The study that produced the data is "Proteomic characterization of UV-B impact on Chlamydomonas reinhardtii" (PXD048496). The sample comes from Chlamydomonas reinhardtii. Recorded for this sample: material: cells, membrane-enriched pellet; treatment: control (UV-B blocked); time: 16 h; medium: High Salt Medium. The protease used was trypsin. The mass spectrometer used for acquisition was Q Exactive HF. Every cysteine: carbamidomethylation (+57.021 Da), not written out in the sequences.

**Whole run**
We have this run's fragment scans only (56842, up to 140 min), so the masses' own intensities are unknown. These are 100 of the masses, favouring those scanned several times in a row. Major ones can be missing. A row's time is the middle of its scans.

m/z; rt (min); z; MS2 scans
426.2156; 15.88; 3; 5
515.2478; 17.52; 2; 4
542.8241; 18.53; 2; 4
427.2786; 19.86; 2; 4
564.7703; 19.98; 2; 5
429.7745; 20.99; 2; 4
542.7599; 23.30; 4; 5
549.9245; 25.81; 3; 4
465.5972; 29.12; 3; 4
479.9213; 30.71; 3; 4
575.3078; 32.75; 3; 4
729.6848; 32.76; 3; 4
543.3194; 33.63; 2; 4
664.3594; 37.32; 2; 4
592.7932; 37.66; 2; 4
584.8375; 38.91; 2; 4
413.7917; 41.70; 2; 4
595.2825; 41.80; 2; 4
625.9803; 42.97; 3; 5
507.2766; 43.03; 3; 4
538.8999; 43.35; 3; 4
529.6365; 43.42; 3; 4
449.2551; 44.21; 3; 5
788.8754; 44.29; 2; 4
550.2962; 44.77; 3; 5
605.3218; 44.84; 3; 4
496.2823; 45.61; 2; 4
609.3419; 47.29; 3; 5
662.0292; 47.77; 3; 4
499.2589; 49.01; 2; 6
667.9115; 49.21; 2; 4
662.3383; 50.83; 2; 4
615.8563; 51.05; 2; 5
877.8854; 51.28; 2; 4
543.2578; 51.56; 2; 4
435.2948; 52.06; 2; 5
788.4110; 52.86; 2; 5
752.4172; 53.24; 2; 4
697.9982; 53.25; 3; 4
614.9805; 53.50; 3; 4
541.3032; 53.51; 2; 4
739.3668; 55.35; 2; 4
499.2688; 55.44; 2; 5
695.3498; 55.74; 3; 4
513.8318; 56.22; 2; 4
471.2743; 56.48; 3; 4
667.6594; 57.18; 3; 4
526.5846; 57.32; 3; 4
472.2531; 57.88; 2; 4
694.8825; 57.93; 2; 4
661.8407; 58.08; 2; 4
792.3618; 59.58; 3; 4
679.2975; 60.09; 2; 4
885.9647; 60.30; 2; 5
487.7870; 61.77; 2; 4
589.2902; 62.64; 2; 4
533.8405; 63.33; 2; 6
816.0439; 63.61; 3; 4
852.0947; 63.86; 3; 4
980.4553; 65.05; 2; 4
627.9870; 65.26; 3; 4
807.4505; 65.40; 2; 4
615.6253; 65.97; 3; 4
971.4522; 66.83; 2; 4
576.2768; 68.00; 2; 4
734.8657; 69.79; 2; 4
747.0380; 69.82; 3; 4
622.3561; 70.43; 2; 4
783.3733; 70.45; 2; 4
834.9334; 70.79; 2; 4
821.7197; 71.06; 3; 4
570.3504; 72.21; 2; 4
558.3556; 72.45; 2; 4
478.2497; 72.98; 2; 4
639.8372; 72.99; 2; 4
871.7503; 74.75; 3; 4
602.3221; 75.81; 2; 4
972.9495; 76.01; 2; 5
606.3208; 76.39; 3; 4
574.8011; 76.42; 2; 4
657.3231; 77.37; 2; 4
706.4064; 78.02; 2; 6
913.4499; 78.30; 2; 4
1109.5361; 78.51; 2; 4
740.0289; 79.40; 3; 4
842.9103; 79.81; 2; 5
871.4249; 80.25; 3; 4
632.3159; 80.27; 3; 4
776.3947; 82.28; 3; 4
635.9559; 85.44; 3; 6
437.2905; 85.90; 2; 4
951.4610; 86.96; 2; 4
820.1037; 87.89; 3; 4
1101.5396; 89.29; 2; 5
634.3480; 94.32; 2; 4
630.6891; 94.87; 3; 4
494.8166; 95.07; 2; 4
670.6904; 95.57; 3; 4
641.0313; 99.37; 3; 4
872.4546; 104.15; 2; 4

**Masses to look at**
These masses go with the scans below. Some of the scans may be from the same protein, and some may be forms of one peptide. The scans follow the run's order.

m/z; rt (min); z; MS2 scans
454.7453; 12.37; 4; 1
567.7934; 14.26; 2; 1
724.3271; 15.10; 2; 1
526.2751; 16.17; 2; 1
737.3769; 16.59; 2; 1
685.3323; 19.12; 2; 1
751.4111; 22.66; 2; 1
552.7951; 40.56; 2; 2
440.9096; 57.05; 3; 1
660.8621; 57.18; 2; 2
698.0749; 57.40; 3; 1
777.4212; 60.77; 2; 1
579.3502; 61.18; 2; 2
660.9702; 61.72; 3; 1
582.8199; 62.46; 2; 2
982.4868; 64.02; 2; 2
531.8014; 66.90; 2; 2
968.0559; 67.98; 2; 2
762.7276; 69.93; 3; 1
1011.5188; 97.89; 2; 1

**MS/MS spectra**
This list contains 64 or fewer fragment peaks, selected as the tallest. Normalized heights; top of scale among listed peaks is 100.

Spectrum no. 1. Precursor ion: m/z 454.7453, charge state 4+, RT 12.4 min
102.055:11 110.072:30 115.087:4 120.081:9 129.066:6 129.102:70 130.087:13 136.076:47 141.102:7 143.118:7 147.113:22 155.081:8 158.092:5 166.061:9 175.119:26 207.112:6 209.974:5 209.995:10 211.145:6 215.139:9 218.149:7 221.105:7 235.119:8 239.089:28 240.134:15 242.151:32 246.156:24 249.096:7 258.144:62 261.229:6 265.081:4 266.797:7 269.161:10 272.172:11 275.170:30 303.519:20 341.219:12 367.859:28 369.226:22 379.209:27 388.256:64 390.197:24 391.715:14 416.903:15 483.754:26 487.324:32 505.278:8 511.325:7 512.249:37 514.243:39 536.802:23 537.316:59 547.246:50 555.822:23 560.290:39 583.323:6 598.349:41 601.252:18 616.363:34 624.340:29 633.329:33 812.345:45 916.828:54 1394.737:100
Peptide: LQHTTKQEYAEVIQK
Posterior probability: 99%
Source protein: USP domain-containing protein (CHLRE_12g508250v5, A0A2K3D2Q9)
Annotated peaks:
  102.055 imm. E
  110.072 imm. H
  129.102 y1-H2O
  130.087 y1-NH3
  136.076 imm. Y
  147.113 y1
  242.151 b2
  258.144 y2-NH3
  275.170 y2
  341.219 int. VIQ
  379.209 b3
  388.256 y3
  483.754 b8++
  487.324 y4
  616.363 y5

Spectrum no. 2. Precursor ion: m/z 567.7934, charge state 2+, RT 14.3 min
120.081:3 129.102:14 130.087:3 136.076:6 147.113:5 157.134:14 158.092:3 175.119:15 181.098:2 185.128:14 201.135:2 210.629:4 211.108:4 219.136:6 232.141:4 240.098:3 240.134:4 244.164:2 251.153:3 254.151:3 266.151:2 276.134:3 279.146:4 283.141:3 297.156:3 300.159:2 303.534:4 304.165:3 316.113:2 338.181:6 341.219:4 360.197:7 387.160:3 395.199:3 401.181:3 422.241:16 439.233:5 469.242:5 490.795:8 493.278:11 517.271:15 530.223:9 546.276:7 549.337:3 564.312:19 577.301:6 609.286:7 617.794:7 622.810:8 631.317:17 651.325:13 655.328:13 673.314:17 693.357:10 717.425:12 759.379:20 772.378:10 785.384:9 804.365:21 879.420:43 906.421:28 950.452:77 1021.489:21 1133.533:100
Peptide: LAAGEEAAFQK
Posterior probability: 99%
Source protein: Uncharacterized protein (CHLRE_13g586550v5, A8HUL5)
Annotated peaks:
  120.081 imm. F
  129.102 y1-H2O
  130.087 y1-NH3
  147.113 y1
  157.134 a2
  185.128 b2
  316.113 int. GEE
  338.181 y6-H2O++
  422.241 y3
  493.278 y4
  564.312 y5
  693.357 y6
  879.420 y8
  950.452 y9
  1021.489 y10

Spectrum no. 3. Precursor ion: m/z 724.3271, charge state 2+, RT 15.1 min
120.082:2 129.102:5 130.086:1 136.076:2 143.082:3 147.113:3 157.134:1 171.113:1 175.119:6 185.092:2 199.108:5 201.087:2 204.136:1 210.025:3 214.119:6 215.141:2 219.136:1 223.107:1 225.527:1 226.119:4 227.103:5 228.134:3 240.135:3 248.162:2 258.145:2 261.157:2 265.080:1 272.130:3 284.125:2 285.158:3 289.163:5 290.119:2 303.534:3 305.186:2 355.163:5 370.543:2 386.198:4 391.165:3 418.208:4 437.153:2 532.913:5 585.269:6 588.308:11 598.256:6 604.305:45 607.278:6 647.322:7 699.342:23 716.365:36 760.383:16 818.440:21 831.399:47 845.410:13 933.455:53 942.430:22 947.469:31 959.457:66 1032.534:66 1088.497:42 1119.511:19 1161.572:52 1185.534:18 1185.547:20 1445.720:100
Peptide: FDPEQDQGLENR
Posterior probability: 99%
Source protein: ENTH domain-containing protein (CHLRE_09g393136v5, A0A2K3DEC1)
Annotated peaks:
  120.082 imm. F
  175.119 y1
  289.163 y2
  355.163 int. PEQ
  418.208 y3
  588.308 y5
  699.342 y6-NH3
  716.365 y6
  831.399 y7
  942.430 y8-NH3
  959.457 y8
  1088.497 y9
  1185.547 y10

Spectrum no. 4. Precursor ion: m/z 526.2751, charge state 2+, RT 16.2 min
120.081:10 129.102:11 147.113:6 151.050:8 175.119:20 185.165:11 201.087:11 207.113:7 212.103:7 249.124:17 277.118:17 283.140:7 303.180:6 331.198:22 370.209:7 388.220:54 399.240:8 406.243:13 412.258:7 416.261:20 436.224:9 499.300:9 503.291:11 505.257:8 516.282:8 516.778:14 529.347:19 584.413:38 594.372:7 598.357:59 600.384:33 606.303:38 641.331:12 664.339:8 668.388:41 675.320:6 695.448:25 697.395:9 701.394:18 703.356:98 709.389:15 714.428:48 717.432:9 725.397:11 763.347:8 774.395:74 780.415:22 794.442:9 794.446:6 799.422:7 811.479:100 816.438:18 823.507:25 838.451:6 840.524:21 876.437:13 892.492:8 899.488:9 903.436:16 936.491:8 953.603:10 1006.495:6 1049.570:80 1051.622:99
Peptide: (-17.03)-QAAEAPLPSGK
Posterior probability: 90%
Source protein: Sucrose phosphatase-like domain-containing protein (CHLRE_36g759647v5, A0A2K3CMV5)
Annotated peaks:
  129.102 y1-H2O
  147.113 y1
  370.209 y4-H2O
  388.220 y4
  598.357 y6
  664.339 b7
  780.415 y8-H2O

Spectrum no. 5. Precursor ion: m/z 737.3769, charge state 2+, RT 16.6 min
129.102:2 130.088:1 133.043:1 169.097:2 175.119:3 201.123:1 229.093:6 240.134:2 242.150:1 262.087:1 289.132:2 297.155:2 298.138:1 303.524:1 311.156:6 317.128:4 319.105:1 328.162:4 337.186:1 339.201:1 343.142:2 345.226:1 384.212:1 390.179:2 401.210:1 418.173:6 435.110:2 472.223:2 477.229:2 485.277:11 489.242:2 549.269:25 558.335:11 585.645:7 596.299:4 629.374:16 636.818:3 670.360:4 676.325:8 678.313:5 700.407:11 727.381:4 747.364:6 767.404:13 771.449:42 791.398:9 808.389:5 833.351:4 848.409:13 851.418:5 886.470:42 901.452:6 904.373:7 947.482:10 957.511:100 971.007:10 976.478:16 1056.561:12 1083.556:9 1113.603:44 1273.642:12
Peptide: VTCGVADAAAGGVVAR
Posterior probability: 99%
Source protein: Sucrose phosphatase-like domain-containing protein (CHLRE_36g759647v5, A0A2K3CMV5)
Annotated peaks:
  133.043 imm. C(cam)
  175.119 y1
  201.123 b2
  262.087 int. TC
  317.128 int. CGV
  319.105 int. TCG
  343.142 b3-H2O
  345.226 y3
  390.179 a4
  418.173 b4
  558.335 y6
  629.374 y7
  700.407 y8
  771.449 y9
  886.470 y10
  957.511 y11
  1056.561 y12
  1113.603 y13
  1273.642 y14
Probable co-eluting peptide: NNVEAGVLEPAM(+15.99)SK [z=2] - b2 229.093, b3 328.162, y5 549.269, y6 678.313, y7 791.398, y9 947.482

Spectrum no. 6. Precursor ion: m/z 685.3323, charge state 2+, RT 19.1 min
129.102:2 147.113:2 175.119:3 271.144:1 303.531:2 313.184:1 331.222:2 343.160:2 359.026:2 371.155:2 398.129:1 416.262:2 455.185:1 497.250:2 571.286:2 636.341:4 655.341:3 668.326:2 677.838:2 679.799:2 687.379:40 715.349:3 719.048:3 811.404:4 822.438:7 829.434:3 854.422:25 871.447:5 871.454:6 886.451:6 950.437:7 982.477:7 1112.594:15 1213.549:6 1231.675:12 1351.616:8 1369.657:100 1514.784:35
Peptide: no peptide assigned

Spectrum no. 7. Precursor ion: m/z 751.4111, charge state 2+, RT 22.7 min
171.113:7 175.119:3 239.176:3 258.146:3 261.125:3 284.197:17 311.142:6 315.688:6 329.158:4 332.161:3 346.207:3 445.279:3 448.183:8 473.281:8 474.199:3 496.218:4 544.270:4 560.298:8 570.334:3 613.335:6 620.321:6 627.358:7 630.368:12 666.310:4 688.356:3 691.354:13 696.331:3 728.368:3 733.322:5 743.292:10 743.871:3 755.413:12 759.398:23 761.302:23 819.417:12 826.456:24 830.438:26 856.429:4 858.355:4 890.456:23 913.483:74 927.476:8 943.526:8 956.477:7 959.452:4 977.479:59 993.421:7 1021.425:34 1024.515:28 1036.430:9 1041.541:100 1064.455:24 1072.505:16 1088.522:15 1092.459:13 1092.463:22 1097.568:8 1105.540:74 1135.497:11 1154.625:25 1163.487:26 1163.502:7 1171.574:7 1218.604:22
Peptide: VALIQSAQAM(+15.99)GIQR
Posterior probability: 99%
Source protein: NmrA-like domain-containing protein (CHLRE_02g142146v5, A8JDK2)
Annotated peaks:
  171.113 b2
  175.119 y1
  284.197 b3
  473.281 y4
  544.270 y10-H2O++
  620.321 y5
  627.358 y6-CH4SO
  691.354 y6
  755.413 y7-CH4SO
  819.417 y7
  826.456 y8-CH4SO
  890.456 y8
  913.483 y9-CH4SO
  977.479 y9
  1041.541 y10-CH4SO
  1088.522 y10-NH3
  1105.540 y10
  1154.625 y11-CH4SO
  1218.604 y11
Probable co-eluting peptide: ADRDESSPYAAM(+15.99)LAAQDVAQK [z=3] - y3 346.207, y4 445.279, y7 759.398, b7 761.302, y8 830.438, b8 858.355, y9 943.526, b9 1021.425, b10 1092.459, b11 1163.502

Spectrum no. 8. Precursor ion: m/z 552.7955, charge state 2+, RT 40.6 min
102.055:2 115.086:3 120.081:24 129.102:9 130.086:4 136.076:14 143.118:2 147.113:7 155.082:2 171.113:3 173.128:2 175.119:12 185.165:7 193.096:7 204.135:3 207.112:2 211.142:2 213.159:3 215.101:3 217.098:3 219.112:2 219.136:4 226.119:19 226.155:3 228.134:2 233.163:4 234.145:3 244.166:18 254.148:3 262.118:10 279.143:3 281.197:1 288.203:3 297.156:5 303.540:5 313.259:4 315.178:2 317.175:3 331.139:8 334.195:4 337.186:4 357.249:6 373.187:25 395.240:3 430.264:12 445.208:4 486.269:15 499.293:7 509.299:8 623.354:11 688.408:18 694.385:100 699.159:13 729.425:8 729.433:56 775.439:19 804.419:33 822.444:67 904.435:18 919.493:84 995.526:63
Peptide: GGFNPQFLPK
Posterior probability: 80%
Source protein: Uncharacterized protein (CHLRE_03g207000v5, A8IX68), if the peptide is right
Annotated peaks:
  120.081 imm. F
  129.102 y1-H2O
  130.086 y1-NH3
  147.113 y1
  226.155 y2-H2O
  244.166 y2
  262.118 b3
  357.249 y3
  729.433 y6

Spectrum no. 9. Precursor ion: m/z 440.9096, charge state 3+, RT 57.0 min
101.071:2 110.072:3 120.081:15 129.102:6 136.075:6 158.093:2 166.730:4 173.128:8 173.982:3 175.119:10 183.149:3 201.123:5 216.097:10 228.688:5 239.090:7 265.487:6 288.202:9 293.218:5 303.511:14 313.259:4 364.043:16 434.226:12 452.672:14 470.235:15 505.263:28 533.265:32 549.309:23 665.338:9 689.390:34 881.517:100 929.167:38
Peptide: TVANFVALATGEK
Posterior probability: 90%
Source protein: Peptidyl-prolyl cis-trans isomerase (CHLRE_12g544150v5, A8IY43)
Annotated peaks:
  120.081 imm. F
  129.102 y1-H2O
  173.128 a2
  201.123 b2
  434.226 y4
  505.263 y5
  533.265 b5
  689.390 y7

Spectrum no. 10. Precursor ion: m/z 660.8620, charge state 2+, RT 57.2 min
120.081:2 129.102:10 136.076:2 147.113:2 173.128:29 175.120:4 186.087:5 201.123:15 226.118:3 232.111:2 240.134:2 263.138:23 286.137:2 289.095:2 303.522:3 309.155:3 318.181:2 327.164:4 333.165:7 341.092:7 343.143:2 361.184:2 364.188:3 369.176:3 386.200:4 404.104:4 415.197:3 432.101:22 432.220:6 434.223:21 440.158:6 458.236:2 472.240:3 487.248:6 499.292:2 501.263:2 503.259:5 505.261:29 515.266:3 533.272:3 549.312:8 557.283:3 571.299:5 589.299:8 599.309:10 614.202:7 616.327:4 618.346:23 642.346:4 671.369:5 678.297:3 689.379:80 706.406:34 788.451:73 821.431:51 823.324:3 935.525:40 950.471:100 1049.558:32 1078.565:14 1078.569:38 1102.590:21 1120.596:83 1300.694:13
The same neutral mass as scan 9, at another charge and at about the same time. The peaks in common include scan 9's b2, b5, y4, y5 and y7.
Peptide: TVANFVALATGEK
Posterior probability: 99%
Source protein: Peptidyl-prolyl cis-trans isomerase (CHLRE_12g544150v5, A8IY43)
Annotated peaks:
  120.081 imm. F
  129.102 y1-H2O
  147.113 y1
  173.128 a2
  186.087 int. AN
  201.123 b2
  318.181 int. FVA
  361.184 int. NFV
  369.176 b4-NH3
  386.200 b4
  432.220 int. VANF
  434.223 y4
  487.248 y5-H2O
  505.261 y5
  515.266 b5-H2O
  533.272 b5
  618.346 y6
  671.369 y7-H2O
  689.379 y7
  788.451 y8
  935.525 y9
  1049.558 y10
  1102.590 y11-H2O
  1120.596 y11

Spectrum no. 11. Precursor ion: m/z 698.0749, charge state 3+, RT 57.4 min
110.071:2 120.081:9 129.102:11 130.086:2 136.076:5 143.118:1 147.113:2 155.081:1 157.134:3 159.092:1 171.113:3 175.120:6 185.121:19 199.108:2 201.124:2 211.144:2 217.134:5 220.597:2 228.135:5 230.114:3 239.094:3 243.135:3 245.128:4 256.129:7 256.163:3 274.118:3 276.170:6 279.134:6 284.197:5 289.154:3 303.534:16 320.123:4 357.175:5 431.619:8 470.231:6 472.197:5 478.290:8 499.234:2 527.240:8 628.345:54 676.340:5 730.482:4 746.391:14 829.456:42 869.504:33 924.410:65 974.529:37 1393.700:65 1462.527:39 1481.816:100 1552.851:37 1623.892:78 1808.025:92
Peptide: unknown

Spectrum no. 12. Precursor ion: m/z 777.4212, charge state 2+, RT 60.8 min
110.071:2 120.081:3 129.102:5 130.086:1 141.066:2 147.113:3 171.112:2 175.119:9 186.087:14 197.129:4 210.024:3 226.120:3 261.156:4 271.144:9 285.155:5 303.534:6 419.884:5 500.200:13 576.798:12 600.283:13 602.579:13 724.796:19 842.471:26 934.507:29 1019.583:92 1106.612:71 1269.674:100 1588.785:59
Peptide: ANVYSPVVSTFTLR
Posterior probability: 90%
Source protein: Dynein alpha chain, flagellar outer arm (ODA11, Q39610)
Annotated peaks:
  120.081 imm. F
  175.119 y1
  186.087 b2
  197.129 int. PV
  285.155 b3
  1019.583 y9
  1106.612 y10
  1269.674 y11

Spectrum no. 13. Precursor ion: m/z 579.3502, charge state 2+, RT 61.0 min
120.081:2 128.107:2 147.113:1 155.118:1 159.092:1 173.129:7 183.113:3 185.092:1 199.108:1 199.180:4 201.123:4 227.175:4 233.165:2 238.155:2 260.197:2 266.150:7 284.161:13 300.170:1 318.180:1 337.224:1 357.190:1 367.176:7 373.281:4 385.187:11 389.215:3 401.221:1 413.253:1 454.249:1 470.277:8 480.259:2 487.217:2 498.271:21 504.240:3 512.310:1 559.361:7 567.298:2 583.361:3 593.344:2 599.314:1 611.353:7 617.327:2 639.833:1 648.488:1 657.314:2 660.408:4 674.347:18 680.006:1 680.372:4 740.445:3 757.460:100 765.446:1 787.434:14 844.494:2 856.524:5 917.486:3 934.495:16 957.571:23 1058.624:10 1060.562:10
Peptide: VTTVPTWLLK
Posterior probability: 99%
Source protein: NmrA-like domain-containing protein (CHLRE_02g142146v5, A8JDK2)
Annotated peaks:
  147.113 y1
  159.092 imm. W
  173.129 a2
  183.113 b2-H2O
  199.108 int. PT
  199.180 int. LL-CO
  201.123 b2
  227.175 int. LL
  260.197 y2
  284.161 b3-H2O
  300.170 int. WL
  367.176 int. PTW-H2O
  373.281 y3
  385.187 int. PTW
  401.221 int. TWL
  413.253 int. WLL
  498.271 int. PTWL
  559.361 y4
  611.353 int. PTWLL
  660.408 y5
  757.460 y6
  856.524 y7
  957.571 y8
  1058.624 y9

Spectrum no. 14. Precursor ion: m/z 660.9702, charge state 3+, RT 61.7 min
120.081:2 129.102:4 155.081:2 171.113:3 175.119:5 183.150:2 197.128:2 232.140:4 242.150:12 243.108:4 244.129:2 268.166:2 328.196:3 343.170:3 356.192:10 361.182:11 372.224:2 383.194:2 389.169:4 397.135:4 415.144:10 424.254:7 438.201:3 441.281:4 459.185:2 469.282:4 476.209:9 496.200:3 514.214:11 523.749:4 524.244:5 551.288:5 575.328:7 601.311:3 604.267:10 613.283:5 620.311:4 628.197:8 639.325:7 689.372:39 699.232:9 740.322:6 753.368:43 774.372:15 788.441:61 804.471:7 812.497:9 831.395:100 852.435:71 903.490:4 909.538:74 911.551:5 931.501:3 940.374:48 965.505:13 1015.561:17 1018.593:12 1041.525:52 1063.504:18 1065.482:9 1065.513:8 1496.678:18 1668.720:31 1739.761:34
Peptide: unassigned
Several fragments fit a peptide of similar m/z: LGANIVNGLFM(+15.99)R [z=2] - b2 171.113, y1 175.119, b3 242.150, b4 356.192, y5 639.325, y6 753.368, y7 852.435

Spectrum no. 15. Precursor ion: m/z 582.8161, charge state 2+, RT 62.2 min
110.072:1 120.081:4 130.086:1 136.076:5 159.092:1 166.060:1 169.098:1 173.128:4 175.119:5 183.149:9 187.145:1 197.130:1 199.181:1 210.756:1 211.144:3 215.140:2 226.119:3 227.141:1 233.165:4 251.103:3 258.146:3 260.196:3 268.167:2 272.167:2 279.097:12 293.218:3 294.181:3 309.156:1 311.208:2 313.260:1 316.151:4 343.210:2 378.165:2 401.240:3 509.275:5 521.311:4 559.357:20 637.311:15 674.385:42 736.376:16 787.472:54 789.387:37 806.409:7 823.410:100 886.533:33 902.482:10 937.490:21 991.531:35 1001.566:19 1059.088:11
Peptide: YDVLDSIALR
Posterior probability: 99%
Source protein: USP domain-containing protein (CHLRE_12g508250v5, A0A2K3D2Q9)
Annotated peaks:
  136.076 imm. Y
  175.119 y1
  251.103 a2
  279.097 b2
  316.151 int. LDS
  378.165 b3
  559.357 y5
  674.385 y6
  787.472 y7
  886.533 y8
  1001.566 y9

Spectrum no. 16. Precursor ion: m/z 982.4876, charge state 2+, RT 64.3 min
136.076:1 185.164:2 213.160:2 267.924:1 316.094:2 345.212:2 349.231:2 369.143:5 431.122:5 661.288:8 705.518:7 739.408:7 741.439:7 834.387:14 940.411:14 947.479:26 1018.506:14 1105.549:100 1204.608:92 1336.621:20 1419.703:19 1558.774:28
Peptide: VLEGM(+15.99)DVVSALENTTVDR
Posterior probability: 90%
Source protein: Peptidyl-prolyl cis-trans isomerase (CHLRE_12g544150v5, A8IY43)
Annotated peaks:
  185.164 a2
  213.160 b2
  661.288 b6
  834.387 y7
  947.479 y8
  1018.506 y9
  1105.549 y10
  1204.608 y11
  1558.774 y15-CH4SO

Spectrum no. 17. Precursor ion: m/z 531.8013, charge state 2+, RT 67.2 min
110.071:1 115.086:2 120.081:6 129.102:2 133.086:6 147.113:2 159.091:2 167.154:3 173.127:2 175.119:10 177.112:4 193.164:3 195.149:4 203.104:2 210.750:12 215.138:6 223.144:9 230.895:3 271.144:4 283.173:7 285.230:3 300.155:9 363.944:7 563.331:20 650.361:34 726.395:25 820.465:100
Peptide: LEGIASLFGR
Posterior probability: 90%
Source protein: Uncharacterized protein (CHLRE_03g207000v5, A8IX68)
Annotated peaks:
  120.081 imm. F
  175.119 y1
  215.138 a2
  300.155 b3
  650.361 y6
  820.465 y8

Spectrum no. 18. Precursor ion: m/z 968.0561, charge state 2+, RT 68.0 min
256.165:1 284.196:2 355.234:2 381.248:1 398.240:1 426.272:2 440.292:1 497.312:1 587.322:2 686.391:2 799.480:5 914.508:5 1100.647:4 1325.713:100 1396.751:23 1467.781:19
Peptide: ALVALAAPQSVDLVGNQIR
Posterior probability: 99%
Source protein: Uncharacterized protein (CHLRE_11g479250v5, A0A2K3D8J9)
Annotated peaks:
  256.165 int. ALA
  284.196 b3
  355.234 b4
  587.322 y5
  686.391 y6
  799.480 y7
  914.508 y8
  1325.713 y12
  1396.751 y13
  1467.781 y14

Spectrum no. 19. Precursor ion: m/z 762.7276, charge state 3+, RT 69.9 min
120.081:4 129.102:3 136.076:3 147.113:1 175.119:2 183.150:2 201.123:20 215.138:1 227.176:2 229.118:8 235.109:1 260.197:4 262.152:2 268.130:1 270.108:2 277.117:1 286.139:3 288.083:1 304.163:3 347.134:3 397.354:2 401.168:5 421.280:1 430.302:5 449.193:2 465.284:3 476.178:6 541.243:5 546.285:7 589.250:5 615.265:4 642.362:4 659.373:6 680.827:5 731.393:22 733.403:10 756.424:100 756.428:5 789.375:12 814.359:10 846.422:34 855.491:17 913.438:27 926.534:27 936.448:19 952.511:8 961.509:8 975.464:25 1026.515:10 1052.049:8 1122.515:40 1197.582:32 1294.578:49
Peptide: LCGFHQAVIGNYAVPILEER
Posterior probability: 99%
Source protein: NmrA-like domain-containing protein (CHLRE_02g142146v5, A8JDK2)
Annotated peaks:
  120.081 imm. F
  136.076 imm. Y
  175.119 y1
  227.176 int. IL
  235.109 int. YA
  304.163 y2
  546.285 y4
  615.265 b5
  659.373 y5
  680.827 b12++
  756.424 y6
  814.359 b7
  855.491 y7
  913.438 b8
  926.534 y8
  1026.515 b9
  1197.582 b11
Probable co-eluting peptide: DLGDFEDADDGLKL [z=2] - b2 229.118, y2 260.197, b3 286.139, b4 401.168, y4 430.302, y7 731.393, y8 846.422, y9 975.464, y12 1294.578

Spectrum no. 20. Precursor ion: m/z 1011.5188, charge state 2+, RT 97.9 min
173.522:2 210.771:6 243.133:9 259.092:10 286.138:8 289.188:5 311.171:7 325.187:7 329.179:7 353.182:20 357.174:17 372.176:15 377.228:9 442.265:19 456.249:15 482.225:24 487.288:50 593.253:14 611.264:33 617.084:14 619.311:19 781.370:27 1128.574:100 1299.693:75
Peptide: (-17.03)-QQLEELGLALNEVDPTAAK
Posterior probability: 90%
Source protein: Uncharacterized protein (CHLRE_11g479250v5, A0A2K3D8J9)
Annotated peaks:
  243.133 int. LE
  259.092 int. EE
  289.188 y3
  325.187 a3
  353.182 b3
  357.174 int. LNE
  372.176 int. LEE
  482.225 b4
  487.288 y5
  593.253 b5-H2O
  611.264 b5
  781.370 b7
  1128.574 y11

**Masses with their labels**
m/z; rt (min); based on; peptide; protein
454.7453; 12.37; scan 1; LQHTTKQEYAEVIQK; USP domain-containing protein (A0A2K3D2Q9)
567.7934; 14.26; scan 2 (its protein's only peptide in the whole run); LAAGEEAAFQK; Uncharacterized protein (A8HUL5) (rests on one peptide)
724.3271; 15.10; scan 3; FDPEQDQGLENR; ENTH domain-containing protein (A0A2K3DEC1)
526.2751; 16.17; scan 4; (-17.03)-QAAEAPLPSGK; Sucrose phosphatase-like domain-containing protein (A0A2K3CMV5)
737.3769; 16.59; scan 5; VTCGVADAAAGGVVAR; Sucrose phosphatase-like domain-containing protein (A0A2K3CMV5)
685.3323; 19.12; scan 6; unknown; -
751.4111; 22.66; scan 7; VALIQSAQAM(+15.99)GIQR; NmrA-like domain-containing protein (A8JDK2)
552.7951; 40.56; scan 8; GGFNPQFLPK (uncertain); Uncharacterized protein (A8IX68), if the peptide is right
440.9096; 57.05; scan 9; TVANFVALATGEK; Peptidyl-prolyl cis-trans isomerase (A8IY43)
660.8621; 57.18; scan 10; TVANFVALATGEK; Peptidyl-prolyl cis-trans isomerase (A8IY43)
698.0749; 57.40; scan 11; unknown; -
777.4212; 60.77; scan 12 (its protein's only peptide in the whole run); ANVYSPVVSTFTLR; ODA11 (rests on one peptide)
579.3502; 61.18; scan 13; VTTVPTWLLK; NmrA-like domain-containing protein (A8JDK2)
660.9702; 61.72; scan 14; unknown; -
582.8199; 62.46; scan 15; YDVLDSIALR; USP domain-containing protein (A0A2K3D2Q9)
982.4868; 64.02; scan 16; VLEGM(+15.99)DVVSALENTTVDR; Peptidyl-prolyl cis-trans isomerase (A8IY43)
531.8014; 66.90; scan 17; LEGIASLFGR; Uncharacterized protein (A8IX68)
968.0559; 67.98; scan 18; ALVALAAPQSVDLVGNQIR; Uncharacterized protein (A0A2K3D8J9)
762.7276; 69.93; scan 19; LCGFHQAVIGNYAVPILEER; NmrA-like domain-containing protein (A8JDK2)
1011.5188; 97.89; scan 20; (-17.03)-QQLEELGLALNEVDPTAAK; Uncharacterized protein (A0A2K3D8J9)

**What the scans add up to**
- Scans 1 and 15: 2 peptides of USP domain-containing protein (CHLRE_12g508250v5, A0A2K3D2Q9). These scans cover residues 542-551 and 668-682 of its 2580 residues.
- Scans 4 and 5: 2 peptides of Sucrose phosphatase-like domain-containing protein (CHLRE_36g759647v5, A0A2K3CMV5). These scans cover residues 289-304 and 393-403 of its 427 residues.
- Scans 7, 13 and 19: 3 peptides of NmrA-like domain-containing protein (CHLRE_02g142146v5, A8JDK2). These scans cover residues 143-156, 196-215 and 279-288 of its 372 residues.
- Scans 9, 10 and 16: 2 peptides of Peptidyl-prolyl cis-trans isomerase (CHLRE_12g544150v5, A8IY43). These scans cover residues 110-122 and 209-226 of its 243 residues.
- Scans 18 and 20: 2 peptides of Uncharacterized protein (CHLRE_11g479250v5, A0A2K3D8J9). These scans cover residues 378-396 and 430-448 of its 533 residues.